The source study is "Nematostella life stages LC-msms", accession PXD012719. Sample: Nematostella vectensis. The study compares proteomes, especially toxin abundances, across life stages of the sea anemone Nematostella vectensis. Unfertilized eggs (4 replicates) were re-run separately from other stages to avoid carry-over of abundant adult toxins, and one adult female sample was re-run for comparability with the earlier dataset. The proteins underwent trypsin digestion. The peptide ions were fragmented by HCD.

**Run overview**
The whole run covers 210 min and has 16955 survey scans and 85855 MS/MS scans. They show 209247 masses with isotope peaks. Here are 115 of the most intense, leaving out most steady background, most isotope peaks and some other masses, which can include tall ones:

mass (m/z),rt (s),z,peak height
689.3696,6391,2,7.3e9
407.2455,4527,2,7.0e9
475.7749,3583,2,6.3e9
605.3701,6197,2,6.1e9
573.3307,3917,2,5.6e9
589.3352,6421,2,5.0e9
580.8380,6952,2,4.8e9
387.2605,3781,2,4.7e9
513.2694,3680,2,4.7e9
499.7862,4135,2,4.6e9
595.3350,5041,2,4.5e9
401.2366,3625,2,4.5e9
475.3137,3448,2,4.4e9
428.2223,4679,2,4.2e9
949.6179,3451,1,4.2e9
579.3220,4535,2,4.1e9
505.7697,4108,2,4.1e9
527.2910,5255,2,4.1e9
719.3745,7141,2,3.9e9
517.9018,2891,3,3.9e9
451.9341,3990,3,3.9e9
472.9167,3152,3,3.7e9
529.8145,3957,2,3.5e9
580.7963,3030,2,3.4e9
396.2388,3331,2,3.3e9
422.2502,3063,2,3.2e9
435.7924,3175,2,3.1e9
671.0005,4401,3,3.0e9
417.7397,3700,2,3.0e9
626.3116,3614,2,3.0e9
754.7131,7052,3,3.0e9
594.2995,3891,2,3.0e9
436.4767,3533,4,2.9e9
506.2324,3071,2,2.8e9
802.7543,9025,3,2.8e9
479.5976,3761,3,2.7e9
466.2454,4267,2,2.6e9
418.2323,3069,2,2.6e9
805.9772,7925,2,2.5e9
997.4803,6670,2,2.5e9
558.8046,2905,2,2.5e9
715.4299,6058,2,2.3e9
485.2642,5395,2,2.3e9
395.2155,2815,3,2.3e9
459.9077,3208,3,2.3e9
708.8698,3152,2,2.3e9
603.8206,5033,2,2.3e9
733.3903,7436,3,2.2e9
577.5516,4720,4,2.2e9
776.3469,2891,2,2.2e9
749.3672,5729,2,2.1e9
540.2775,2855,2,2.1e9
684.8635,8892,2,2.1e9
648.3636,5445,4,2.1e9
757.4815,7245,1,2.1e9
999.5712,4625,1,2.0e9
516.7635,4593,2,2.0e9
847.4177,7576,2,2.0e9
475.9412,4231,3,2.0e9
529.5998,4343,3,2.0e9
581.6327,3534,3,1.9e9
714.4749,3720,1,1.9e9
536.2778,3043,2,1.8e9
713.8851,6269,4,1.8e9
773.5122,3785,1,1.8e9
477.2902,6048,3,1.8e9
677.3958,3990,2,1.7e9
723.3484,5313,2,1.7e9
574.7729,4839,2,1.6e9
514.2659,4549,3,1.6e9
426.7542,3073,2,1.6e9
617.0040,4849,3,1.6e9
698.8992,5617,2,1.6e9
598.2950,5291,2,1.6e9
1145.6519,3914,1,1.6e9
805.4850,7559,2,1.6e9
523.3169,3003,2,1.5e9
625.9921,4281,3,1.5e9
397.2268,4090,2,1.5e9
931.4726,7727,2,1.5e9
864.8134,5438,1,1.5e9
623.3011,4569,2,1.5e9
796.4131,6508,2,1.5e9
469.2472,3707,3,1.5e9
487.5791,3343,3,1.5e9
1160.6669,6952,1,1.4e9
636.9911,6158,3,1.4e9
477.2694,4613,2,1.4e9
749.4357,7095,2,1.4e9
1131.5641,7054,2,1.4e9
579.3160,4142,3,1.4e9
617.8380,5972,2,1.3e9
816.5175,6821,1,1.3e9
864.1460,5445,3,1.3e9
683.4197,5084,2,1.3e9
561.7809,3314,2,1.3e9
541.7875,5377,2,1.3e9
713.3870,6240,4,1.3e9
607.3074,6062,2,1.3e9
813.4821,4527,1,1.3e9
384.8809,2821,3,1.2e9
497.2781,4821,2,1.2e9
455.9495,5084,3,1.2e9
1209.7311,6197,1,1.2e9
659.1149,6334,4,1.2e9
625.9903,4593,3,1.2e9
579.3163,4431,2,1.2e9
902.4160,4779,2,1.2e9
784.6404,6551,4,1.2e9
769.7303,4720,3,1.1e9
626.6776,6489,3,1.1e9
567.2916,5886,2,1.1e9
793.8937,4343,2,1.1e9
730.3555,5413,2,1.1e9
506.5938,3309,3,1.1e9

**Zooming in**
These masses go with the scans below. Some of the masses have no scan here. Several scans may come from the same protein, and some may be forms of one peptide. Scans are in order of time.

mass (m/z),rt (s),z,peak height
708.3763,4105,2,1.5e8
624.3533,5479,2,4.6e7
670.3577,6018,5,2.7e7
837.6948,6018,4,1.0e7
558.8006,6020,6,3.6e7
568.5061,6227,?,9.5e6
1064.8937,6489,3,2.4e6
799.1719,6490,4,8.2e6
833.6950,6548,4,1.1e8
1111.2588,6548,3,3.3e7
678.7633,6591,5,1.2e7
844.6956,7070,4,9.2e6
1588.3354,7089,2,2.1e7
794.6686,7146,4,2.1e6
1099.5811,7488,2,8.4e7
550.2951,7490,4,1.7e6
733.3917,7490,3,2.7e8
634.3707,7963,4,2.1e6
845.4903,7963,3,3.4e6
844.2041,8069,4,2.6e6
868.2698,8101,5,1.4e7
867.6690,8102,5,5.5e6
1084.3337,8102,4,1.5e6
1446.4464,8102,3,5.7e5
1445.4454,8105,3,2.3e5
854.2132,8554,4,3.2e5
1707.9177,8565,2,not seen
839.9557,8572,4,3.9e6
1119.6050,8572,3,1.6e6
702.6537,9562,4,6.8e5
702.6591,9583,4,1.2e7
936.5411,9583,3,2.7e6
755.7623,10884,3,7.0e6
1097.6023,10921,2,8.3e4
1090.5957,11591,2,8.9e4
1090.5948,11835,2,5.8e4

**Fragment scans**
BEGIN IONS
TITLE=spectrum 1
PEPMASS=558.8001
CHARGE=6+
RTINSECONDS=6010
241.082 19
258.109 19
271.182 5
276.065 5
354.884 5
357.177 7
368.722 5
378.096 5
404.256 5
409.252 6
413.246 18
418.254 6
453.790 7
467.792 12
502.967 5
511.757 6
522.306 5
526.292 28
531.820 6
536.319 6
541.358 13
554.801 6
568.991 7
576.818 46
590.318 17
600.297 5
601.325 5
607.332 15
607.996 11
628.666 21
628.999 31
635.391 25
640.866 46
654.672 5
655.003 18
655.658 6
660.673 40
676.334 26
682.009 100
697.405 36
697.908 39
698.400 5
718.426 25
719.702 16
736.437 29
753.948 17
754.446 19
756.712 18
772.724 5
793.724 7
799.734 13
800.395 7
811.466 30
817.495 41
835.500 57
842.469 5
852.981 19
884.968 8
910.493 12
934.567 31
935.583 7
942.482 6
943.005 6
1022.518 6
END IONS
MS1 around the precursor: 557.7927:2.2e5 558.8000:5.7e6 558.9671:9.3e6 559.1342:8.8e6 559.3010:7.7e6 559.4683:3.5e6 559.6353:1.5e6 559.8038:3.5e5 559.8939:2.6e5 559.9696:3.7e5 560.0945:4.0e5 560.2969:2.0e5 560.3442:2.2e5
Assigned peaks:
  541.358 y4
  271.182 y4(2+)
  413.246 y6(2+)
  526.292 y8(2+)
  576.818 y9(2+)
  640.866 y10(2+)
  697.405 y11(2+)
  753.948 y12(2+)
  502.967 y12(3+)
  811.466 y13(2+)
  884.968 y14(2+)
  590.318 y14(3+)
  942.482 y15(2+)
  628.666 y15(3+)
  1022.518 y16(2+)
  682.009 y16(3+)
  719.702 y17(3+)
  522.306 b5
  635.391 b6
  736.437 b7
  368.722 b7(2+)
  835.500 b8
  418.254 b8(2+)
  934.567 b9
  467.792 b9(2+)
  531.820 b10(2+)
  852.981 y14-CH4SO(2+)
  910.493 y15-CH4SO(2+)
  718.426 b7-H2O
  817.495 b8-H2O
  409.252 b8-H2O(2+)
  258.109 QE internal
  276.065 C(+57.02)D internal
  357.177 VQE internal
  378.096 DM(+15.99)D internal
  628.999 y15(3+) iso1
  697.908 y11(2+) iso1
  754.446 y12(2+) iso1
First choice: VTLAHLTVVQELC(+57.02)DM(+15.99)DLLKTPEHFPIRR
Confidence in the match: 99%
Source protein: Vitellogenin (NEMVEDRAFT_v1g205229, A7S177)

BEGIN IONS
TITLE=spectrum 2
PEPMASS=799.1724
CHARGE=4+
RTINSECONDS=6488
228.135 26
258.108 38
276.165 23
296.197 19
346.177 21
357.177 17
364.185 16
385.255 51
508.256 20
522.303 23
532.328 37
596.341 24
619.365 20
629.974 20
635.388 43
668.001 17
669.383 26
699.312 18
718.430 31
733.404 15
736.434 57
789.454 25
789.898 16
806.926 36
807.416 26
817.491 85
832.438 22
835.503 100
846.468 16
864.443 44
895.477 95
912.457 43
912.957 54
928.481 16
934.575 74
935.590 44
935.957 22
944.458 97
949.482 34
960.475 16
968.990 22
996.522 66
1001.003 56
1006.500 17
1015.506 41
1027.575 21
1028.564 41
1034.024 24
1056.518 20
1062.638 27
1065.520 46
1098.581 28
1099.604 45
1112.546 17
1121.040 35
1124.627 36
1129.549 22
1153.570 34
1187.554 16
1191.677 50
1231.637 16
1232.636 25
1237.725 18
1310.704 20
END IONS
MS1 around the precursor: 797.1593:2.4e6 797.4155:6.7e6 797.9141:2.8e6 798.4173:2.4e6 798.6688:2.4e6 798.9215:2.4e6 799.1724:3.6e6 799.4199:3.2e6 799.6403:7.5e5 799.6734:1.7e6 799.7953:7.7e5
Assigned peaks:
  385.255 y3
  532.328 y4
  669.383 y5
  895.477 y7
  996.522 y8
  1124.627 y9
  619.365 y10(2+)
  733.404 y12(2+)
  806.926 y13(2+)
  864.443 y14(2+)
  944.458 y15(2+)
  629.974 y15(3+)
  1001.003 y16(2+)
  1065.520 y17(2+)
  1129.549 y18(2+)
  522.303 b5
  635.388 b6
  736.434 b7
  835.503 b8
  934.575 b9
  1062.638 b10
  1191.677 b11
  596.341 b11(2+)
  1098.581 b19(2+)
  832.438 y14-CH4SO(2+)
  912.457 y15-CH4SO(2+)
  935.957 y15-NH3(2+)
  1056.518 y17-H2O(2+)
  1121.040 y18-NH3(2+)
  296.197 b3-H2O
  718.430 b7-H2O
  817.491 b8-H2O
  968.990 b17-H2O(2+)
  228.135 VQ internal
  258.108 QE internal
  357.177 VQE internal
  912.957 y15-CH4SO(2+) iso1
First choice: VTLAHLTVVQELC(+57.02)DM(+15.99)DLLKTPEHFPIR with an M+2 precursor
Confidence in the match: 99%
Source protein: Vitellogenin (NEMVEDRAFT_v1g205229, A7S177)

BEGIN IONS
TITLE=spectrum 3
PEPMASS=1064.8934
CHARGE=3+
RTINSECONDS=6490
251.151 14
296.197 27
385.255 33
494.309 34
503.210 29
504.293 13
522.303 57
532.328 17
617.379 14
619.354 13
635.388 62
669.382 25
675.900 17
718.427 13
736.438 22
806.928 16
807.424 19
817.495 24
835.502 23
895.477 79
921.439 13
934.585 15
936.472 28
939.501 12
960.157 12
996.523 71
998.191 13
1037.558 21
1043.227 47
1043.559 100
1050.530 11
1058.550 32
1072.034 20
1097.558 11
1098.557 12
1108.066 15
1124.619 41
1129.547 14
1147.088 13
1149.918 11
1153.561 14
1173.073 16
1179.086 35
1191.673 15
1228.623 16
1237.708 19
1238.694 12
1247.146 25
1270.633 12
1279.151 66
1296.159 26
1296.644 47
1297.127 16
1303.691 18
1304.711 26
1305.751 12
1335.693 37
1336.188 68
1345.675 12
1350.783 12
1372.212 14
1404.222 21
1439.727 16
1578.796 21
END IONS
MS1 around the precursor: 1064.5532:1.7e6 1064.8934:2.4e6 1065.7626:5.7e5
Assigned peaks:
  385.255 y3
  532.328 y4
  669.382 y5
  895.477 y7
  996.523 y8
  1124.619 y9
  1237.708 y10
  619.354 y10(2+)
  1350.783 y11
  675.900 y11(2+)
  806.928 y13(2+)
  1129.547 y18(2+)
  1179.086 y19(2+)
  1228.623 y20(2+)
  1279.151 y21(2+)
  1335.693 y22(2+)
  1439.727 y24(2+)
  960.157 y24(3+)
  522.303 b5
  635.388 b6
  736.438 b7
  835.502 b8
  934.585 b9
  1191.673 b11
  921.439 b16(2+)
  1098.557 b19(2+)
  1404.222 b24(2+)
  1097.558 y18-CH4SO(2+)
  1147.088 y19-CH4SO(2+)
  1247.146 y21-CH4SO(2+)
  1270.633 y21-NH3(2+)
  1303.691 y22-CH4SO(2+)
  296.197 b3-H2O
  504.293 b5-H2O
  617.379 b6-H2O
  718.427 b7-H2O
  817.495 b8-H2O
  494.309 a5
  1043.227 prec-CH4SO(3+)
  1058.550 prec-H2O(3+)
  251.151 HL internal
  807.424 y13(2+) iso1
  1043.559 prec-CH4SO(3+) iso1
  1336.188 y22(2+) iso1
First choice: VTLAHLTVVQELC(+57.02)DM(+15.99)DLLKTPEHFPIR with an M+1 precursor
Confidence in the match: 99%
Source protein: Vitellogenin (NEMVEDRAFT_v1g205229, A7S177)

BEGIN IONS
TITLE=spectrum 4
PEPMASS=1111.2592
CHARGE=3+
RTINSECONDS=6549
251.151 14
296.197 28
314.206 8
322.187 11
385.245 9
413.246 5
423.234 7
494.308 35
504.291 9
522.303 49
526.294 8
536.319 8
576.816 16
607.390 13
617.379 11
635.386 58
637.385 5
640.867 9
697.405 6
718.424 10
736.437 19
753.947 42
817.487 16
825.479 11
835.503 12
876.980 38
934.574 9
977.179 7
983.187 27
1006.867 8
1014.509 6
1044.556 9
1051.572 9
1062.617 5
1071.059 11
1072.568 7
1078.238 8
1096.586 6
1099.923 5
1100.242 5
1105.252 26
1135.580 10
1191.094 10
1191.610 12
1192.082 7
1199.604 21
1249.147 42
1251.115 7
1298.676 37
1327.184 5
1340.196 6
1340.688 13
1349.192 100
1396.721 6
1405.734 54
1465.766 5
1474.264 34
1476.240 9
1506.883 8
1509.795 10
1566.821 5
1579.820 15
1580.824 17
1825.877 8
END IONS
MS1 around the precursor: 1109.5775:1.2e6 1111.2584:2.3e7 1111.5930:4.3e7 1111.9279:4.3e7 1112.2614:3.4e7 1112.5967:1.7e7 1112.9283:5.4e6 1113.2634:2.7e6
Against scan 1, the neutral mass is about 16.00 Da lighter. Recurring here: that scan's b8, b9, y6(2+), y8(2+), y9(2+), y10(2+), y11(2+) and y12(2+). Shifted by that mass, divided by the ion's charge: that scan's y14(2+) to 876.980, y16(2+) to 1014.509.
Assigned peaks:
  825.479 y6
  413.246 y6(2+)
  1051.572 y8
  526.294 y8(2+)
  576.816 y9(2+)
  640.867 y10(2+)
  697.405 y11(2+)
  1506.883 y12
  753.947 y12(2+)
  876.980 y14(2+)
  1014.509 y16(2+)
  1071.059 y17(2+)
  1135.580 y18(2+)
  1199.604 y19(2+)
  1249.147 y20(2+)
  1298.676 y21(2+)
  1349.192 y22(2+)
  1405.734 y23(2+)
  1474.264 y24(2+)
  1509.795 y25(2+)
  1044.556 y26(3+)
  1078.238 y27(3+)
  314.206 b3
  385.245 b4
  522.303 b5
  635.386 b6
  736.437 b7
  835.503 b8
  934.574 b9
  1062.617 b10
  1579.820 b14
  1825.877 b16
  1191.094 y19-NH3(2+)
  1340.196 y22-H2O(2+)
  1340.688 y22-NH3(2+)
  1396.721 y23-H2O(2+)
  1465.766 y24-NH3(2+)
  296.197 b3-H2O
  504.291 b5-H2O
  617.379 b6-H2O
  718.424 b7-H2O
  817.487 b8-H2O
  494.308 a5
  607.390 a6
  1105.252 prec-H2O(3+)
  251.151 HL internal
  322.187 LAH internal
  423.234 TLAH internal
  1580.824 b14 iso1
First choice: VTLAHLTVVQELC(+57.02)DMDLLKTPEHFPIRR
Confidence in the match: 99%
Source protein: Vitellogenin (NEMVEDRAFT_v1g205229, A7S177)

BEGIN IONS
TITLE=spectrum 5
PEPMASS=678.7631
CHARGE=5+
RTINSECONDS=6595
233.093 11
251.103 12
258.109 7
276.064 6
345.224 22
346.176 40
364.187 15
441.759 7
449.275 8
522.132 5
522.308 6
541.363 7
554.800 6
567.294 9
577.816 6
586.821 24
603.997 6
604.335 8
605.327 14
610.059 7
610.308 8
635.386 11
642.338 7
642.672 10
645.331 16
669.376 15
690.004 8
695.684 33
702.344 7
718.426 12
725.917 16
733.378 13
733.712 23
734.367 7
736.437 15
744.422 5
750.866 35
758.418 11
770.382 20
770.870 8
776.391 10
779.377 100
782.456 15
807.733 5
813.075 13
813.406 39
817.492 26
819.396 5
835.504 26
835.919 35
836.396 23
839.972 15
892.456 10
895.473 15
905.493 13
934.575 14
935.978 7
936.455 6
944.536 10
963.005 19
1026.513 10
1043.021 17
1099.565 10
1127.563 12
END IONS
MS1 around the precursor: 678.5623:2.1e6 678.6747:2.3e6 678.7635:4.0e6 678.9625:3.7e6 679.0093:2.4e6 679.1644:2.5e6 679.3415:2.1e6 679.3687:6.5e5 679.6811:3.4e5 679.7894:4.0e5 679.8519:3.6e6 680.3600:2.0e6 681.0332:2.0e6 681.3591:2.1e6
Assigned peaks:
  541.363 y4
  604.335 y14(3+)
  642.672 y15(3+)
  733.712 y17(3+)
  819.396 y19(3+)
  522.308 b5
  635.386 b6
  736.437 b7
  835.504 b8
  934.575 b9
  1026.513 b18(2+)
  718.426 b7-H2O
  817.492 b8-H2O
First choice: VTLAHLTVVQELC(+57.02)DMDLLK(+58.01)TPEHFPIRR
Confidence in the match: 30%
Source protein: Vitellogenin (NEMVEDRAFT_v1g205229, A7S177), if the peptide is right

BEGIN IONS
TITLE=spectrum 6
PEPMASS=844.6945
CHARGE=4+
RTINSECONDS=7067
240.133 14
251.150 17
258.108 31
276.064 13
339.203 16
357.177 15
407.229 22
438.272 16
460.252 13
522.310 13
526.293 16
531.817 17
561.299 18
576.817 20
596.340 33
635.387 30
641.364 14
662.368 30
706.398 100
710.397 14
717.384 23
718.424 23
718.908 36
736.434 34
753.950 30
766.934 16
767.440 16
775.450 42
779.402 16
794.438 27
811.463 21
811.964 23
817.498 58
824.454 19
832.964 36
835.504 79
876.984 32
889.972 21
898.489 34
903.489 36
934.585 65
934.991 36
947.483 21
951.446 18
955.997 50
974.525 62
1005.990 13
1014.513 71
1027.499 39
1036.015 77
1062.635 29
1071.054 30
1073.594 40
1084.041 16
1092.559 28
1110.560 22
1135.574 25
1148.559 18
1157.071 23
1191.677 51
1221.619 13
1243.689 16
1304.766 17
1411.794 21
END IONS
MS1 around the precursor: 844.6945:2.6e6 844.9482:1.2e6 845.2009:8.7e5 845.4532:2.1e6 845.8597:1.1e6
Assigned peaks: no assignments
First choice: unknown

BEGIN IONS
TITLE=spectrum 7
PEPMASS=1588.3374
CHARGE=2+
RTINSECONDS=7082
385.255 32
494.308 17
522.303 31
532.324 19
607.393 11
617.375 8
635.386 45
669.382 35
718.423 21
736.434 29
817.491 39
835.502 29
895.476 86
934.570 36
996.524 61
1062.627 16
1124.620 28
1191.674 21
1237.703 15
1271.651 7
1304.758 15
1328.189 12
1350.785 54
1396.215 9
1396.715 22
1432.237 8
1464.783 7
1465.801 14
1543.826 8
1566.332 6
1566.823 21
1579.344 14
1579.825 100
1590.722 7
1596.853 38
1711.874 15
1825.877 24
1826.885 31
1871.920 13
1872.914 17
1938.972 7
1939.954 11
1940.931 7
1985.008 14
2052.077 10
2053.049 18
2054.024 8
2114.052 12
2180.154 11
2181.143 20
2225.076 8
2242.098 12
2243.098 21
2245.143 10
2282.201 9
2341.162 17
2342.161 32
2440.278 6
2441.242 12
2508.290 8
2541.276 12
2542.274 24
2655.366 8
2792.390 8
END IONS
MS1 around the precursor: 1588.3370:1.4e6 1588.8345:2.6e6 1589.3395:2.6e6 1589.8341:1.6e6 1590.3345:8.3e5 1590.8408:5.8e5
Relative to scan 4, this peptide measures about 156.10 Da lighter. The peaks in common include scan 4's b5, b6, b7, b8, b9, b10, b14 and b16. Moved by the same mass: that scan's y6 to 669.382 (y5 here), y8 to 895.476 (y7 here), y12 to 1350.785 (y11 here).
Assigned peaks:
  385.255 y3
  532.324 y4
  669.382 y5
  895.476 y7
  996.524 y8
  1124.620 y9
  1237.703 y10
  1350.785 y11
  1465.801 y12
  1596.853 y13
  1711.874 y14
  1871.920 y15
  1985.008 y16
  2114.052 y17
  2242.098 y18
  2341.162 y19
  2541.276 y21
  522.303 b5
  635.386 b6
  736.434 b7
  835.502 b8
  934.570 b9
  1062.627 b10
  1191.674 b11
  1304.758 b12
  1464.783 b13
  1579.825 b14
  1825.877 b16
  1938.972 b17
  2180.154 b19
  1396.215 b24(2+)
  2225.076 y18-NH3
  617.375 b6-H2O
  718.423 b7-H2O
  817.491 b8-H2O
  494.308 a5
  607.393 a6
  1396.715 b24(2+) iso1
  1826.885 b16 iso1
  1872.914 y15 iso1
  2181.143 b19 iso1
  2243.098 y18 iso1
  2342.161 y19 iso1
  2542.274 y21 iso1
First choice: VTLAHLTVVQELC(+57.02)DMDLLKTPEHFPIR
Confidence in the match: 99%
Source protein: Vitellogenin (NEMVEDRAFT_v1g205229, A7S177)

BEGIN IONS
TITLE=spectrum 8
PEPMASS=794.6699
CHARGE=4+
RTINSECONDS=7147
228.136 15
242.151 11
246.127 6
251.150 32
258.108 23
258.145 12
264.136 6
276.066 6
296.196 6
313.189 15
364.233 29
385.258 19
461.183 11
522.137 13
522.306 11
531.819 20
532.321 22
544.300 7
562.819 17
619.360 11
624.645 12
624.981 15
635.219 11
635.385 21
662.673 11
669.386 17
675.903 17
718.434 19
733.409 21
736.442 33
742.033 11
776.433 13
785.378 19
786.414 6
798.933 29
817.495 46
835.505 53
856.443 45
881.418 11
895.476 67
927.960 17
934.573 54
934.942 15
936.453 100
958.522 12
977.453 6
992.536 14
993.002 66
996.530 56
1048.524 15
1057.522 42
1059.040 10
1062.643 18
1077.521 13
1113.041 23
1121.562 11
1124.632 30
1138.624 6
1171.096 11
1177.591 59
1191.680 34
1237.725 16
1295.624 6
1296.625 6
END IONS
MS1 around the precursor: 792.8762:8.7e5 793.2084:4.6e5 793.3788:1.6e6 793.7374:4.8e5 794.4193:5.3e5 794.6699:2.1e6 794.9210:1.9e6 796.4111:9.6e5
Same neutral mass as scan 7, in a different charge state. The peaks in common include that scan's b11, y3, y4, y5, y7, y8, y9 and y10.
Assigned peaks:
  385.258 y3
  532.321 y4
  669.386 y5
  895.476 y7
  996.530 y8
  1124.632 y9
  562.819 y9(2+)
  1237.725 y10
  619.360 y10(2+)
  675.903 y11(2+)
  733.409 y12(2+)
  798.933 y13(2+)
  856.443 y14(2+)
  936.453 y15(2+)
  624.645 y15(3+)
  993.002 y16(2+)
  1057.522 y17(2+)
  1121.562 y18(2+)
  1171.096 y19(2+)
  992.536 y25(3+)
  522.306 b5
  635.385 b6
  736.442 b7
  835.505 b8
  934.573 b9
  1062.643 b10
  531.819 b10(2+)
  1191.680 b11
  927.960 y15-NH3(2+)
  1048.524 y17-H2O(2+)
  1113.041 y18-NH3(2+)
  296.196 b3-H2O
  718.434 b7-H2O
  817.495 b8-H2O
  228.136 VQ internal
  251.150 HL internal
  258.108 QE internal
  276.066 C(+57.02)D internal
  522.137 C(+57.02)DMD internal
  624.981 y15(3+) iso1
First choice: VTLAHLTVVQELC(+57.02)DMDLLKTPEHFPIR
Confidence in the match: 99%
Source protein: Vitellogenin (NEMVEDRAFT_v1g205229, A7S177)

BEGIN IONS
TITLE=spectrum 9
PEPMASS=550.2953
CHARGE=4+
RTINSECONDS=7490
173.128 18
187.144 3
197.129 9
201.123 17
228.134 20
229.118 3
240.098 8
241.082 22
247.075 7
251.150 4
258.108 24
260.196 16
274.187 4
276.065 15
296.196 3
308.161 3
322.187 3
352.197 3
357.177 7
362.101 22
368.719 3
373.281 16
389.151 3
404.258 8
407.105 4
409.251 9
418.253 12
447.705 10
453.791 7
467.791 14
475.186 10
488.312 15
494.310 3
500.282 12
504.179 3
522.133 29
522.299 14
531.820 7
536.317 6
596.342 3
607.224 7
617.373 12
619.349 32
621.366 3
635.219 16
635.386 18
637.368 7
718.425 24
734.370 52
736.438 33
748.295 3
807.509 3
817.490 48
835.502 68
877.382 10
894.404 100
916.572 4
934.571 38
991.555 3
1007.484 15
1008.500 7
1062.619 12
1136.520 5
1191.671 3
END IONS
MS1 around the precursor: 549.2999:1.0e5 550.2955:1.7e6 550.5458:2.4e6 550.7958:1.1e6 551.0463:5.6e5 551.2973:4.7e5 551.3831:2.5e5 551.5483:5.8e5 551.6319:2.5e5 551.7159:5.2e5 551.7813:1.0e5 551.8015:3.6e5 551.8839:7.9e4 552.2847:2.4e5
Compared with scan 8, the neutral mass is about 977.50 Da lighter. The peaks in common include that scan's b5, b6, b7, b8, b9, b10, b10(2+) and b11. Moved by the same mass, divided by the ion's charge: that scan's y15(2+) to 447.705 (y7(2+) here).
Assigned peaks:
  260.196 y2
  373.281 y3
  187.144 y3(2+)
  488.312 y4
  619.349 y5
  734.370 y6
  894.404 y7
  447.705 y7(2+)
  1007.484 y8
  1136.520 y9
  201.123 b2
  522.299 b5
  635.386 b6
  736.438 b7
  368.719 b7(2+)
  835.502 b8
  418.253 b8(2+)
  934.571 b9
  467.791 b9(2+)
  1062.619 b10
  531.820 b10(2+)
  1191.671 b11
  596.342 b11(2+)
  877.382 y7-NH3
  296.196 b3-H2O
  617.373 b6-H2O
  718.425 b7-H2O
  817.490 b8-H2O
  409.251 b8-H2O(2+)
  916.572 b9-H2O
  173.128 a2
  494.310 a5
  807.509 a8
  228.134 VQ internal
  229.118 DL internal
  240.098 QE-H2O internal
  247.075 DM internal
  251.150 HL internal
  258.108 QE internal
  276.065 C(+57.02)D internal
  322.187 LAH internal
  352.197 HLT internal
  357.177 VQE internal
  362.101 DMD internal
  389.151 LC(+57.02)D internal
  407.105 C(+57.02)DM internal
  475.186 DMDL internal
  522.133 C(+57.02)DMD internal
First choice: VTLAHLTVVQELC(+57.02)DMDLLK
Confidence in the match: 99%
Source protein: Vitellogenin (NEMVEDRAFT_v1g205229, A7S177)

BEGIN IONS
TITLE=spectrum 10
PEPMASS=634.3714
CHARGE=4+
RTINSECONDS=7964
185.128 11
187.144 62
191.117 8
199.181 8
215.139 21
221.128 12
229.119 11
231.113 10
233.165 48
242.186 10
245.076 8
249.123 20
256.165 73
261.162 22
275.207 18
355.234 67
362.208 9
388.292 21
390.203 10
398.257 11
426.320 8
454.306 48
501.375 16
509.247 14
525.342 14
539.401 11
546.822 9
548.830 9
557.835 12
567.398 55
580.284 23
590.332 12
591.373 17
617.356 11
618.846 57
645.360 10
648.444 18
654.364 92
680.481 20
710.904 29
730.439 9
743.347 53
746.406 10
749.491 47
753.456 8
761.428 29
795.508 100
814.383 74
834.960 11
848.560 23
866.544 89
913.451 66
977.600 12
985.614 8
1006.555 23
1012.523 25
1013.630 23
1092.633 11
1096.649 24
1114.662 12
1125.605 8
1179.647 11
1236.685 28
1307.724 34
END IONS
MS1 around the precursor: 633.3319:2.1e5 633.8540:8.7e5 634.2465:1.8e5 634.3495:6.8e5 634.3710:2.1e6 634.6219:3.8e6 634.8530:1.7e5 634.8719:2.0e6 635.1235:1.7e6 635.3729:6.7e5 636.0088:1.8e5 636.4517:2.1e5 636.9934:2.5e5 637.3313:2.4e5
Assigned peaks:
  275.207 y2
  388.292 y3
  501.375 y4
  648.444 y5
  749.491 y6
  848.560 y7
  977.600 y8
  1092.633 y9
  546.822 y9(2+)
  590.332 y10(2+)
  1236.685 y11
  618.846 y11(2+)
  1307.724 y12
  654.364 y12(2+)
  710.904 y13(2+)
  761.428 y14(2+)
  834.960 y15(2+)
  567.398 b5
  680.481 b6
  795.508 b7
  398.257 b7(2+)
  866.544 b8
  1114.662 b10
  557.835 b10(2+)
  645.360 y12-H2O(2+)
  1096.649 b10-H2O
  548.830 b10-H2O(2+)
  539.401 a5
  185.128 AI internal
  187.144 TI-CO internal
  215.139 TI internal
  221.128 FT-CO internal
  229.119 LD internal
  231.113 FT-H2O internal
  242.186 LK internal
  245.076 DE internal
  249.123 FT internal
  362.208 FTI internal
First choice: IRAILLDAFTIAGSDEVTFILKK
Confidence in the match: 99%
Source protein: Vitellogenin (NEMVEDRAFT_v1g205229, A7S177)

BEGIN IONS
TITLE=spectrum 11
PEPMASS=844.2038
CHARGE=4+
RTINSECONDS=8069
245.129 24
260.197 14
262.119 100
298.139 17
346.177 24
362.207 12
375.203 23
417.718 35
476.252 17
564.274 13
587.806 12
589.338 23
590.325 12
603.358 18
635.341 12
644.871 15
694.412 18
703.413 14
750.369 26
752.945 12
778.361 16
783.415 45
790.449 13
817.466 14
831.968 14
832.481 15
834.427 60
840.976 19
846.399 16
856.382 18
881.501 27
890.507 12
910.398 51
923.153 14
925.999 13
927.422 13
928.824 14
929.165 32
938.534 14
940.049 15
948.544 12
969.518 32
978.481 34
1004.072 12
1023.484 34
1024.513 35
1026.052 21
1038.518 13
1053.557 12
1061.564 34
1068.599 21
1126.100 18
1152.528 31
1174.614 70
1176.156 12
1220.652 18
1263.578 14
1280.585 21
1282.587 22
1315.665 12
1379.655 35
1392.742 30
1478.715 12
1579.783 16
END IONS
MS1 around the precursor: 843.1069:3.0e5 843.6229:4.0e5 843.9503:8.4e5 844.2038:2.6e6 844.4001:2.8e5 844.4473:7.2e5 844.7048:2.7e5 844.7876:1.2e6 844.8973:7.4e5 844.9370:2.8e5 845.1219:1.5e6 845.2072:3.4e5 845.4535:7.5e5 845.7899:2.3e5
Assigned peaks:
  260.197 y2
  635.341 y5
  750.369 y6
  910.398 y7
  1023.484 y8
  1152.528 y9
  1280.585 y10
  1379.655 y11
  1478.715 y12
  1579.783 y13
  1392.742 y24(2+)
  928.824 y24(3+)
  1053.557 y27(3+)
  362.207 b3
  476.252 b4
  589.338 b5
  840.976 b15(2+)
  846.399 y7-CH4SO
  831.968 b15-H2O(2+)
  346.177 PFT internal
  375.203 LFN internal
  929.165 y24(3+) iso1
First choice: TLFNIPFTPKVTLAHLTVVQELC(+57.02)DM(+15.99)DLLK with an M+1 precursor
Confidence in the match: 95%
Source protein: Vitellogenin (NEMVEDRAFT_v1g205229, A7S177)

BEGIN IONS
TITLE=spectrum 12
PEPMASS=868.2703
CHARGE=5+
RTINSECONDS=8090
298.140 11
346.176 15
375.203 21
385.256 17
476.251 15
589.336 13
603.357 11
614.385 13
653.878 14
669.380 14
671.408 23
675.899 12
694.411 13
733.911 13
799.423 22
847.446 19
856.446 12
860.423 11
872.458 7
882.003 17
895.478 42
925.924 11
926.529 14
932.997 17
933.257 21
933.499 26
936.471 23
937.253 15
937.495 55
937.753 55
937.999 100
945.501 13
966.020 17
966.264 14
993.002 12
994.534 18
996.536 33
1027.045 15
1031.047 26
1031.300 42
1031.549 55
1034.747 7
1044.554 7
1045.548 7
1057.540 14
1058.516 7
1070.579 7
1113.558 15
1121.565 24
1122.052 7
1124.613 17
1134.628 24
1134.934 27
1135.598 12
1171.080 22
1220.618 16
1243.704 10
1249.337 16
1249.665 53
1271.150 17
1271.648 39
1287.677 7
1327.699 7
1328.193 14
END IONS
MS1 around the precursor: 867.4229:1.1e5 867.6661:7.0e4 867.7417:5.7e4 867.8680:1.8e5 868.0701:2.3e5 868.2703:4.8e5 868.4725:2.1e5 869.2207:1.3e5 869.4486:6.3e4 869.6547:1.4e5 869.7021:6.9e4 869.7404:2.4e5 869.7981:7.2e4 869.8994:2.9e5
Assigned peaks:
  385.256 y3
  669.380 y5
  895.478 y7
  996.536 y8
  1124.613 y9
  675.899 y11(2+)
  856.446 y14(2+)
  936.471 y15(2+)
  993.002 y16(2+)
  1057.540 y17(2+)
  1121.565 y18(2+)
  1171.080 y19(2+)
  1220.618 y20(2+)
  1271.150 y21(2+)
  1327.699 y22(2+)
  1249.337 y32(3+)
  476.251 b4
  589.336 b5
  1031.549 b9
  847.446 y14-H2O(2+)
  346.176 PFT internal
  375.203 LFN internal
  1249.665 y32(3+) iso1
  1271.648 y21(2+) iso1
  1328.193 y22(2+) iso1
First choice: TLFNIPFTPKVTLAHLTVVQELC(+57.02)DMDLLKTPEHFPIR with an M+3 precursor
Confidence in the match: 99%
Source protein: Vitellogenin (NEMVEDRAFT_v1g205229, A7S177)

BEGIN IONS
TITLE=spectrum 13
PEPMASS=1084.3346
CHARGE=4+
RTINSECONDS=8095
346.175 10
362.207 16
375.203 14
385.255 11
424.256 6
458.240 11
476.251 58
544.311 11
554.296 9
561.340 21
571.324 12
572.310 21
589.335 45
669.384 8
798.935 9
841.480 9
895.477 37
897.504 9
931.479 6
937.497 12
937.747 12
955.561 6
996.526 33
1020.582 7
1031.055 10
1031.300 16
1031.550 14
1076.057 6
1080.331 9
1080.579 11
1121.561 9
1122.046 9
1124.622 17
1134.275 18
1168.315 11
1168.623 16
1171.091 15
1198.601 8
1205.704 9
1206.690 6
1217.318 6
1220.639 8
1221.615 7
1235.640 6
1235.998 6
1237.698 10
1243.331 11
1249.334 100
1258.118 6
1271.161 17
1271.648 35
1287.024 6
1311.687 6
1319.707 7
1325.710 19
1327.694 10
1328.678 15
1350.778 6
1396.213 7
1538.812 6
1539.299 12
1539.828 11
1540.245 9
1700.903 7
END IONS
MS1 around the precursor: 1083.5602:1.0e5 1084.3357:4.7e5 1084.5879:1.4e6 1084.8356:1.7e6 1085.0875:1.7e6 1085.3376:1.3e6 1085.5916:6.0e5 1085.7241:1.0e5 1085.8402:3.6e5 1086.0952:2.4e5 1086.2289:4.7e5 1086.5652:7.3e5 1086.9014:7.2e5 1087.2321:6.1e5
Relative to scan 7, this peptide measures about 1158.65 Da heavier. Recurring here: scan 7's y3, y5, y7, y8, y9, y10 and y11.
Assigned peaks:
  385.255 y3
  669.384 y5
  895.477 y7
  996.526 y8
  1124.622 y9
  1237.698 y10
  1350.778 y11
  798.935 y13(2+)
  1121.561 y18(2+)
  1171.091 y19(2+)
  1220.639 y20(2+)
  1271.161 y21(2+)
  1327.694 y22(2+)
  1396.213 y23(2+)
  1538.812 y26(2+)
  1700.903 y29(2+)
  1134.275 y29(3+)
  1249.334 y32(3+)
  1287.024 y33(3+)
  362.207 b3
  476.251 b4
  589.335 b5
  1031.550 b9
  897.504 b16(2+)
  554.296 y9-NH3(2+)
  458.240 b4-H2O
  571.324 b5-H2O
  572.310 b5-NH3
  561.340 a5
  346.175 PFT internal
  375.203 LFN internal
First choice: TLFNIPFTPKVTLAHLTVVQELC(+57.02)DMDLLKTPEHFPIR
Confidence in the match: 99%
Source protein: Vitellogenin (NEMVEDRAFT_v1g205229, A7S177)

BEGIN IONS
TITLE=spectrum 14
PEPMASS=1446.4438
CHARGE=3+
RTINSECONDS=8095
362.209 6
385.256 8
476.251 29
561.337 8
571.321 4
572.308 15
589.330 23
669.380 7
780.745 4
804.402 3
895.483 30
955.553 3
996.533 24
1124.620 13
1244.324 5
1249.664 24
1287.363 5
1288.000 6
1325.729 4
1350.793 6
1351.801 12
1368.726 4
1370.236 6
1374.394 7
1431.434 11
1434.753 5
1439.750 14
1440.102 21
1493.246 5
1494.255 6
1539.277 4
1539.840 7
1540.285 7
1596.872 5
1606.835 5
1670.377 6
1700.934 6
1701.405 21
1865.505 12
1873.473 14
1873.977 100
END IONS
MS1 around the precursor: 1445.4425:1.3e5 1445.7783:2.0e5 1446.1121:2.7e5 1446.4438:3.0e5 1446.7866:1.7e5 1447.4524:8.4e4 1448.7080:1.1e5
Assigned peaks:
  385.256 y3
  669.380 y5
  895.483 y7
  996.533 y8
  1124.620 y9
  1350.793 y11
  1596.872 y13
  1539.277 y26(2+)
  1701.405 y29(2+)
  1873.977 y32(2+)
  1374.394 y35(3+)
  362.209 b3
  476.251 b4
  589.330 b5
  1370.236 b24(2+)
  1493.246 b26(2+)
  1670.377 b29(2+)
  1865.505 y32-NH3(2+)
  571.321 b5-H2O
  572.308 b5-NH3
  561.337 a5
  1439.750 prec-H2O(3+)
  1440.102 prec-NH3(3+)
  1351.801 y11 iso1
First choice: TLFNIPFTPKVTLAHLTVVQ(+0.98)ELC(+57.02)DMDLLKTPEHFPIR with an M+2 precursor
Confidence in the match: 75%
Other possibilities: TLFNIPFTPKVTLAHLTVVQELC(+57.02)DMDLLKTPEHFPIR with an M+3 precursor, probability 15%
Source protein: Vitellogenin (NEMVEDRAFT_v1g205229, A7S177)

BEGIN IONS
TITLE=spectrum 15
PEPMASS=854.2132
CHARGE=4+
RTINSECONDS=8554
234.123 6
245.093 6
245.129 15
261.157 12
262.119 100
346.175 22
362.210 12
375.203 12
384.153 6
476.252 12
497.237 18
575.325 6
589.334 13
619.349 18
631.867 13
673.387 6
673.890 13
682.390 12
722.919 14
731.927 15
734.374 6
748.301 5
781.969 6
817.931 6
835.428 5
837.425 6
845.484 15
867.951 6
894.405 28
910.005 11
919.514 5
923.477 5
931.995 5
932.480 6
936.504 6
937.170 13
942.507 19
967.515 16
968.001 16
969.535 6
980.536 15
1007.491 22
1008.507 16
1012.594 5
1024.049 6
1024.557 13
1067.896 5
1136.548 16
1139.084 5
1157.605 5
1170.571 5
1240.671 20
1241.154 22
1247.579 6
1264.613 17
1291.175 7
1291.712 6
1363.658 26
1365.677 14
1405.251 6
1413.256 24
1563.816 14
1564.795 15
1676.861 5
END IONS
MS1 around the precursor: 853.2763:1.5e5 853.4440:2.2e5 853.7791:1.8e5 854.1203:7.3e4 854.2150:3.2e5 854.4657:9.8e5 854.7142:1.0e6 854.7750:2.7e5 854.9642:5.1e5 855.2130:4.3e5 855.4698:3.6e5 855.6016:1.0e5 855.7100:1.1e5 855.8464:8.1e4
Assigned peaks:
  619.349 y5
  734.374 y6
  894.405 y7
  1007.491 y8
  1136.548 y9
  1264.613 y10
  1363.658 y11
  1676.861 y14
  1240.671 y21(2+)
  1291.175 y22(2+)
  1413.256 y24(2+)
  942.507 y24(3+)
  362.210 b3
  476.252 b4
  589.334 b5
  1247.579 y10-NH3
  346.175 PFT internal
  375.203 LFN internal
First choice: TLFNIPFTPKVTLAH(+57.02)LTVVQELC(+57.02)DMDLLK
Confidence in the match: 20%
Other possibilities: TLFNIPFTPK(+57.02)VTLAHLTVVQELC(+57.02)DMDLLK, probability 15%
Source protein: Vitellogenin (NEMVEDRAFT_v1g205229, A7S177), if the peptide is right

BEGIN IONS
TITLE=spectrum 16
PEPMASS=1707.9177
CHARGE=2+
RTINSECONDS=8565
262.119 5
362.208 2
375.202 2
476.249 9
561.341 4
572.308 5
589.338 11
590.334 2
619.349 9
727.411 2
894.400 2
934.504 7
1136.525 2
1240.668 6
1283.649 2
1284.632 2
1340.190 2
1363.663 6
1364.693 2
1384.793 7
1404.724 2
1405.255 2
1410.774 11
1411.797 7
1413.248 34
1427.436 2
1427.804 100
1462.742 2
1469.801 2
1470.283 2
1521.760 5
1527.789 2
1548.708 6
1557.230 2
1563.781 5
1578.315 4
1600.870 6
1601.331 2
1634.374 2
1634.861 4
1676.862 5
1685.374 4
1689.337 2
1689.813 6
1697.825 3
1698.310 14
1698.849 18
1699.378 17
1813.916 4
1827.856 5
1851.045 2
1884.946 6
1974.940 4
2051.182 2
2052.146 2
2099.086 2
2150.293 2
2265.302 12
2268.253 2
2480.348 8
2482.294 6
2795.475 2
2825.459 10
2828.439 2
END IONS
Assigned peaks:
  619.349 y5
  894.400 y7
  1136.525 y9
  1363.663 y11
  1462.742 y12
  1563.781 y13
  1676.862 y14
  1813.916 y15
  1884.946 y16
  2099.086 y18
  1470.283 y25(2+)
  1600.870 y27(2+)
  362.208 b3
  476.249 b4
  589.338 b5
  934.504 b8
  2052.146 b18
  1521.760 b26(2+)
  1578.315 b27(2+)
  1634.861 b28(2+)
  1404.724 y24-H2O(2+)
  1405.255 y24-NH3(2+)
  572.308 b5-NH3
  561.341 a5
  1699.378 prec-NH3(2+)
  375.202 LFN internal
First choice: TLFNIPFTPK(+58.01)VTLAHLTVVQELC(+57.02)DMDLLK
Confidence in the match: 40%
Source protein: Vitellogenin (NEMVEDRAFT_v1g205229, A7S177), if the peptide is right

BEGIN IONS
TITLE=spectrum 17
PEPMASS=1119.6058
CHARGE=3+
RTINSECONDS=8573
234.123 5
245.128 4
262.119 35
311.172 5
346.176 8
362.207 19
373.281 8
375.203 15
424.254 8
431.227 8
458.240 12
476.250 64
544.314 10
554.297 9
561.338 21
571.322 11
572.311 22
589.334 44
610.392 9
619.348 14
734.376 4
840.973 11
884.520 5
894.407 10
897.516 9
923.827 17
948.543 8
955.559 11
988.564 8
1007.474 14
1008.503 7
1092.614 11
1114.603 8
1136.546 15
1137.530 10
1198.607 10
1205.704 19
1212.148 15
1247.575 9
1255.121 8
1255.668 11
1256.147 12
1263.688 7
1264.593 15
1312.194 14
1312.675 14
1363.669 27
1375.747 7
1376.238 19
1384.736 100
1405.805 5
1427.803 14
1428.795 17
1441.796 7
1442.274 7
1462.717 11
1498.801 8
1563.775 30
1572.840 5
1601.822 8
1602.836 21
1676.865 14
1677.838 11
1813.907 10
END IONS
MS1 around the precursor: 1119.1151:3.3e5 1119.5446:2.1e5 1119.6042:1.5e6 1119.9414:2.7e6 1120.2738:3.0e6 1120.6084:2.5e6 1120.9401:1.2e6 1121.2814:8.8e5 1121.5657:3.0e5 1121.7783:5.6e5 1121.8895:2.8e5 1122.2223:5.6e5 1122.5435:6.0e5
Against scan 13, the neutral mass is about 977.51 Da lighter. The peaks in common include scan 13's b3, b4, b5 and b16(2+). Shifted by that mass, divided by the ion's charge: scan 13's y29(2+) to 1212.148 (y21(2+) here).
Assigned peaks:
  373.281 y3
  619.348 y5
  734.376 y6
  894.407 y7
  1007.474 y8
  1136.546 y9
  1264.593 y10
  1363.669 y11
  1462.717 y12
  1563.775 y13
  1676.865 y14
  1813.907 y15
  1212.148 y21(2+)
  1384.736 y24(2+)
  362.207 b3
  476.250 b4
  589.334 b5
  840.973 b15(2+)
  897.516 b16(2+)
  1247.575 y10-NH3
  1375.747 y24-H2O(2+)
  1376.238 y24-NH3(2+)
  458.240 b4-H2O
  571.322 b5-H2O
  572.311 b5-NH3
  988.564 b18-H2O(2+)
  561.338 a5
  234.123 FN-CO internal
  245.128 PF internal
  262.119 FN internal
  346.176 PFT internal
  375.203 LFN internal
  610.392 PKVTLA internal
First choice: TLFNIPFTPKVTLAHLTVVQELC(+57.02)DMDLLK
Confidence in the match: 99%
Source protein: Vitellogenin (NEMVEDRAFT_v1g205229, A7S177)

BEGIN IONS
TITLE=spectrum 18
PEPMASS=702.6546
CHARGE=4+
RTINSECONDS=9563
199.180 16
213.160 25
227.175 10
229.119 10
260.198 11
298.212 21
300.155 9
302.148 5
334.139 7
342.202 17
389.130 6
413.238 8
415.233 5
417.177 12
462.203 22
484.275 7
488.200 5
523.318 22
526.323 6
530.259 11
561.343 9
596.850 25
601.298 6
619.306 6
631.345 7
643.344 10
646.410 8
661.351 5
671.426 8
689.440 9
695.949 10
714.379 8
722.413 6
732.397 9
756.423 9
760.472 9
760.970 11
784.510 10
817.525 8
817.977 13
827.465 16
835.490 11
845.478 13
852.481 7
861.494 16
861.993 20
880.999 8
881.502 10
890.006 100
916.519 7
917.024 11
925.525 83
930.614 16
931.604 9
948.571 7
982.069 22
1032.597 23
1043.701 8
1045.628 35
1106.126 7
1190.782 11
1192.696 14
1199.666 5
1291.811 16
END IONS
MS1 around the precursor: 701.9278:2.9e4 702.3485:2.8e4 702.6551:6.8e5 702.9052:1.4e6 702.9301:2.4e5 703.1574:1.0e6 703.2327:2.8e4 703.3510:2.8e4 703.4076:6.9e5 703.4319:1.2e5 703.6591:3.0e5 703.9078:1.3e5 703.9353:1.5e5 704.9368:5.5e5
Assigned peaks:
  260.198 y2
  561.343 y5
  689.440 y6
  817.525 y7
  930.614 y8
  1043.701 y9
  1190.782 y10
  1291.811 y11
  646.410 y11(2+)
  695.949 y12(2+)
  760.472 y13(2+)
  817.977 y14(2+)
  861.494 y15(2+)
  890.006 y16(2+)
  925.525 y17(2+)
  982.069 y18(2+)
  1032.597 y19(2+)
  1106.126 y20(2+)
  298.212 b3
  526.323 b5
  845.478 b8
  852.481 y15-H2O(2+)
  880.999 y16-H2O(2+)
  881.502 y16-NH3(2+)
  916.519 y17-H2O(2+)
  917.024 y17-NH3(2+)
  827.465 b8-H2O
  199.180 IL-CO internal
  213.160 VL internal
  227.175 IL internal
  229.119 LD internal
  300.155 LDA internal
  334.139 DAF internal
  342.202 LLD internal
  389.130 GSDE internal
  413.238 LLDA internal
  760.970 y13(2+) iso1
  861.993 y15(2+) iso1
First choice: AILLDAFTIAGSDEVTFILKKMAVLK
Confidence in the match: 99%
Source protein: Vitellogenin (NEMVEDRAFT_v1g205229, A7S177)

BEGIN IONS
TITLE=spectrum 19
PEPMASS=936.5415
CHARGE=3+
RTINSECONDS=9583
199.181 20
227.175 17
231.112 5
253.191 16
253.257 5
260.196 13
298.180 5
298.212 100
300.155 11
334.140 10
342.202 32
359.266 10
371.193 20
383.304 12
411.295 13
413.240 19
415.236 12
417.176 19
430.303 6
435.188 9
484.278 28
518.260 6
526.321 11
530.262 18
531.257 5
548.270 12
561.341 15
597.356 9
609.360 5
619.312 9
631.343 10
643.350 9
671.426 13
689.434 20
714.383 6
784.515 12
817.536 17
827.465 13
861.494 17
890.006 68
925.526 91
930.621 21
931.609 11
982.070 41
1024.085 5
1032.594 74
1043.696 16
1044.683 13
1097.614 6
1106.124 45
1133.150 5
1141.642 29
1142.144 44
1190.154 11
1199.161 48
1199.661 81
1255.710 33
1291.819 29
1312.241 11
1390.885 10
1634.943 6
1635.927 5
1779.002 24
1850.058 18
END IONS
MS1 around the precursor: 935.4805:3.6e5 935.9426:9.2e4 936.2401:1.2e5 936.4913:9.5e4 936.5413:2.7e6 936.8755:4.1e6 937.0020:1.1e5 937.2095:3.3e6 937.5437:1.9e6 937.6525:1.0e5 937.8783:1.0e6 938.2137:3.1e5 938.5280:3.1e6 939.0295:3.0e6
The same neutral mass as scan 18, in a different charge state and at about the same time. The peaks in common include scan 18's y9, y11, y15(2+), y16(2+), y17(2+), y18(2+), y19(2+) and y20(2+).
Assigned peaks:
  260.196 y2
  359.266 y3
  430.303 y4
  561.341 y5
  689.434 y6
  817.536 y7
  930.621 y8
  1043.696 y9
  1291.819 y11
  1390.885 y12
  1634.943 y14
  861.494 y15(2+)
  1779.002 y16
  890.006 y16(2+)
  1850.058 y17
  925.526 y17(2+)
  982.070 y18(2+)
  1032.594 y19(2+)
  1106.124 y20(2+)
  1141.642 y21(2+)
  1199.161 y22(2+)
  1255.710 y23(2+)
  1312.241 y24(2+)
  298.212 b3
  411.295 b4
  526.321 b5
  597.356 b6
  1024.085 y19-NH3(2+)
  1097.614 y20-NH3(2+)
  1133.150 y21-NH3(2+)
  1190.154 y22-H2O(2+)
  827.465 b8-H2O
  383.304 a4
  199.181 IL-CO internal
  227.175 IL internal
  300.155 LDA internal
  334.140 DAF internal
  342.202 LLD internal
  413.240 LLDA internal
  415.236 MAVL internal
  435.188 DAFT internal
  1142.144 y21(2+) iso1
  1199.661 y22(2+) iso1
First choice: AILLDAFTIAGSDEVTFILKKMAVLK
Confidence in the match: 99%
Source protein: Vitellogenin (NEMVEDRAFT_v1g205229, A7S177)

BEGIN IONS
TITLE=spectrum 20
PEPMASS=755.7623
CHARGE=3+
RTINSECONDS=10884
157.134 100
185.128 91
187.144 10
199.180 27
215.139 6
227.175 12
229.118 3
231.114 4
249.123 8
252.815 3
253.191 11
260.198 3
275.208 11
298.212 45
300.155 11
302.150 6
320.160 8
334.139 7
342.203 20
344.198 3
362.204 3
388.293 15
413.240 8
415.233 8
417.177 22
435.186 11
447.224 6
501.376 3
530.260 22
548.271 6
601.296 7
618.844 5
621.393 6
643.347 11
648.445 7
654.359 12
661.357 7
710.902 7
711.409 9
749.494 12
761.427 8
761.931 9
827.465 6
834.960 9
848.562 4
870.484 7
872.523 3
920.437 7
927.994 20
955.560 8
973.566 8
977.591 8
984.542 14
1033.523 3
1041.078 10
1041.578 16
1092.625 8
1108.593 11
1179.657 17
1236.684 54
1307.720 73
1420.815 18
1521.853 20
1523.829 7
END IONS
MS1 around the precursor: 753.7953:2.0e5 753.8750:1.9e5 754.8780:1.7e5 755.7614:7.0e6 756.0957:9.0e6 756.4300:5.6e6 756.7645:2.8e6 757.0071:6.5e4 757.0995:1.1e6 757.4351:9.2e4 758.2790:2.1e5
Against scan 10, this peptide measures about 269.19 Da lighter. Recurring here: that scan's y9, y11, y11(2+), y12, y12(2+), y13(2+), y14(2+) and y15(2+). Moved by the same mass: scan 10's b5 to 298.212 (b3 here).
Assigned peaks:
  275.208 y2
  388.293 y3
  501.376 y4
  648.445 y5
  749.494 y6
  848.562 y7
  977.591 y8
  1092.625 y9
  1179.657 y10
  1236.684 y11
  618.844 y11(2+)
  1307.720 y12
  654.359 y12(2+)
  1420.815 y13
  710.902 y13(2+)
  1521.853 y14
  761.427 y14(2+)
  834.960 y15(2+)
  870.484 y16(2+)
  927.994 y17(2+)
  984.542 y18(2+)
  1041.078 y19(2+)
  185.128 b2
  298.212 b3
  827.465 b8-H2O
  157.134 a2
  187.144 TI-CO internal
  199.180 IL-CO internal
  215.139 TI internal
  227.175 IL internal
  229.118 LD internal
  231.114 FT-H2O internal
  249.123 FT internal
  300.155 LDA internal
  302.150 AFT-H2O internal
  320.160 AFT internal
  334.139 DAF internal
  342.203 LLD internal
  344.198 FTI-H2O internal
  362.204 FTI internal
  413.240 LLDA internal
  435.186 DAFT internal
  447.224 LDAF internal
  711.409 y13(2+) iso1
  761.931 y14(2+) iso1
  1041.578 y19(2+) iso1
First choice: AILLDAFTIAGSDEVTFILKK
Confidence in the match: 99%
Source protein: Vitellogenin (NEMVEDRAFT_v1g205229, A7S177)

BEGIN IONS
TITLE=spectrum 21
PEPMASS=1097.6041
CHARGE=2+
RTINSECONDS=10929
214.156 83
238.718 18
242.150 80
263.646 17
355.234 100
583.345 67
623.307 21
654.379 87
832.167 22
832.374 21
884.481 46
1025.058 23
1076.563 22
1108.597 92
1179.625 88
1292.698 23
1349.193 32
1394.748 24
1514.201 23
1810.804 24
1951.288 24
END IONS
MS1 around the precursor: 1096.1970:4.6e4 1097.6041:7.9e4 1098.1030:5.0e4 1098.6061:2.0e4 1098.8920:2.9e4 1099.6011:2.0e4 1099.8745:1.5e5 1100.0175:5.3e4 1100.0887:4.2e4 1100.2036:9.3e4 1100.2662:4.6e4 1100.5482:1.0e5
Assigned peaks:
  1108.597 y10
  1179.625 y11
  1292.698 y12
  242.150 b2
  355.234 b3
  583.345 b5
  654.379 b6
  1025.058 y19-NH3(2+)
  884.481 b8-H2O
  214.156 a2
First choice: (+57.02)-AILLDAFTIAGSDEVTFILK
Confidence in the match: 40%
Source protein: Vitellogenin (NEMVEDRAFT_v1g205229, A7S177), if the peptide is right

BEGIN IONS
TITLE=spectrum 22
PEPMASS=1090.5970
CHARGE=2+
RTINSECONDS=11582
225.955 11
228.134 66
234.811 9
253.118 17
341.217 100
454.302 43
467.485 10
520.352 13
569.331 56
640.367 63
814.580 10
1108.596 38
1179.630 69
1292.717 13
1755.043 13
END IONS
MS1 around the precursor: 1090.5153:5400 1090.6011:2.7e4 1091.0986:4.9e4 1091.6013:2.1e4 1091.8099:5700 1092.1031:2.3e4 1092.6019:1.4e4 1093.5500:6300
Assigned peaks:
  520.352 y4
  1108.596 y10
  1179.630 y11
  1292.717 y12
  228.134 b2
  341.217 b3
  454.302 b4
  569.331 b5
  640.367 b6
First choice: (+43.01)-AILLDAFTIAGSDEVTFILK
Confidence in the match: 40%
Source protein: Vitellogenin (NEMVEDRAFT_v1g205229, A7S177), if the peptide is right

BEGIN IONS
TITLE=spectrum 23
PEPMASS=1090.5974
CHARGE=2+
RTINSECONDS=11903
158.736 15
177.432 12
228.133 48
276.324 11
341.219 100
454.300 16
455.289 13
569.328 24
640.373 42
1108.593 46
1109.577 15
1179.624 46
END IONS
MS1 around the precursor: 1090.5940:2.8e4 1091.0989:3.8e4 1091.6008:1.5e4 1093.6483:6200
Assigned peaks:
  1108.593 y10
  1179.624 y11
  228.133 b2
  341.219 b3
  454.300 b4
  569.328 b5
  640.373 b6
  455.289 ILLD internal
First choice: (+43.01)-AILLDAFTIAGSDEVTFILK
Confidence in the match: 40%
Source protein: Vitellogenin (NEMVEDRAFT_v1g205229, A7S177), if the peptide is right

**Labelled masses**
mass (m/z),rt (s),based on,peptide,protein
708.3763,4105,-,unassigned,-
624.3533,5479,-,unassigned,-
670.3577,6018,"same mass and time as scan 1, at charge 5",VTLAHLTVVQELC(+57.02)DM(+15.99)DLLKTPEHFPIRR,Vitellogenin (A7S177)
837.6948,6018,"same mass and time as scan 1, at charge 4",VTLAHLTVVQELC(+57.02)DM(+15.99)DLLKTPEHFPIRR,Vitellogenin (A7S177)
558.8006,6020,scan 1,VTLAHLTVVQELC(+57.02)DM(+15.99)DLLKTPEHFPIRR,Vitellogenin (A7S177)
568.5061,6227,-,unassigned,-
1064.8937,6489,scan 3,VTLAHLTVVQELC(+57.02)DM(+15.99)DLLKTPEHFPIR with an M+1 precursor,Vitellogenin (A7S177)
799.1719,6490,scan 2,VTLAHLTVVQELC(+57.02)DM(+15.99)DLLKTPEHFPIR with an M+2 precursor,Vitellogenin (A7S177)
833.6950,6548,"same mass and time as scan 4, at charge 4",VTLAHLTVVQELC(+57.02)DMDLLKTPEHFPIRR,Vitellogenin (A7S177)
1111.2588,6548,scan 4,VTLAHLTVVQELC(+57.02)DMDLLKTPEHFPIRR,Vitellogenin (A7S177)
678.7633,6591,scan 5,VTLAHLTVVQELC(+57.02)DMDLLK(+58.01)TPEHFPIRR (only a guess),"Vitellogenin (A7S177), if the peptide is right"
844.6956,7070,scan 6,unassigned,-
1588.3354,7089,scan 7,VTLAHLTVVQELC(+57.02)DMDLLKTPEHFPIR,Vitellogenin (A7S177)
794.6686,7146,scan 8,VTLAHLTVVQELC(+57.02)DMDLLKTPEHFPIR,Vitellogenin (A7S177)
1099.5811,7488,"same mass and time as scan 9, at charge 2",VTLAHLTVVQELC(+57.02)DMDLLK,Vitellogenin (A7S177)
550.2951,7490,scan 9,VTLAHLTVVQELC(+57.02)DMDLLK,Vitellogenin (A7S177)
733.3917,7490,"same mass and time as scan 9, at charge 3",VTLAHLTVVQELC(+57.02)DMDLLK,Vitellogenin (A7S177)
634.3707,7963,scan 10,IRAILLDAFTIAGSDEVTFILKK,Vitellogenin (A7S177)
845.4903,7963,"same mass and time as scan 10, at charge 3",IRAILLDAFTIAGSDEVTFILKK,Vitellogenin (A7S177)
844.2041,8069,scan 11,TLFNIPFTPKVTLAHLTVVQELC(+57.02)DM(+15.99)DLLK with an M+1 precursor,Vitellogenin (A7S177)
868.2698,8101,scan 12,TLFNIPFTPKVTLAHLTVVQELC(+57.02)DMDLLKTPEHFPIR with an M+3 precursor,Vitellogenin (A7S177)
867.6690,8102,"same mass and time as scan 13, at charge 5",TLFNIPFTPKVTLAHLTVVQELC(+57.02)DMDLLKTPEHFPIR,Vitellogenin (A7S177)
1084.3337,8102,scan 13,TLFNIPFTPKVTLAHLTVVQELC(+57.02)DMDLLKTPEHFPIR,Vitellogenin (A7S177)
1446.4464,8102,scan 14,TLFNIPFTPKVTLAHLTVVQ(+0.98)ELC(+57.02)DMDLLKTPEHFPIR with an M+2 precursor (uncertain),Vitellogenin (A7S177)
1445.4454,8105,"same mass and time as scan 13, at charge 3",TLFNIPFTPKVTLAHLTVVQELC(+57.02)DMDLLKTPEHFPIR,Vitellogenin (A7S177)
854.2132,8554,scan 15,TLFNIPFTPKVTLAH(+57.02)LTVVQELC(+57.02)DMDLLK (only a guess),"Vitellogenin (A7S177), if the peptide is right"
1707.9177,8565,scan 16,TLFNIPFTPK(+58.01)VTLAHLTVVQELC(+57.02)DMDLLK (only a guess),"Vitellogenin (A7S177), if the peptide is right"
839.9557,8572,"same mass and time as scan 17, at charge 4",TLFNIPFTPKVTLAHLTVVQELC(+57.02)DMDLLK,Vitellogenin (A7S177)
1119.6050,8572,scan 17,TLFNIPFTPKVTLAHLTVVQELC(+57.02)DMDLLK,Vitellogenin (A7S177)
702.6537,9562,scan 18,AILLDAFTIAGSDEVTFILKKMAVLK,Vitellogenin (A7S177)
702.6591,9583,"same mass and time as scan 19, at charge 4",AILLDAFTIAGSDEVTFILKKMAVLK,Vitellogenin (A7S177)
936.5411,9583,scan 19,AILLDAFTIAGSDEVTFILKKMAVLK,Vitellogenin (A7S177)
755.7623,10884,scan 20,AILLDAFTIAGSDEVTFILKK,Vitellogenin (A7S177)
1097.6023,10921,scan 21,(+57.02)-AILLDAFTIAGSDEVTFILK (only a guess),"Vitellogenin (A7S177), if the peptide is right"
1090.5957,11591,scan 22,(+43.01)-AILLDAFTIAGSDEVTFILK (only a guess),"Vitellogenin (A7S177), if the peptide is right"
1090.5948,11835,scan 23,(+43.01)-AILLDAFTIAGSDEVTFILK (only a guess),"Vitellogenin (A7S177), if the peptide is right"

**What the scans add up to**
- Scans 1, 2, 3, 4, 7, 8, 9, 10, 11, 12, 13, 14, 17, 18, 19 and 20: 8 peptides of Vitellogenin (NEMVEDRAFT_v1g205229, A7S177). These scans cover residues 440-467 and 477-514 of its 1488 residues. Scans 5, 15, 16, 21, 22 and 23 may belong here too.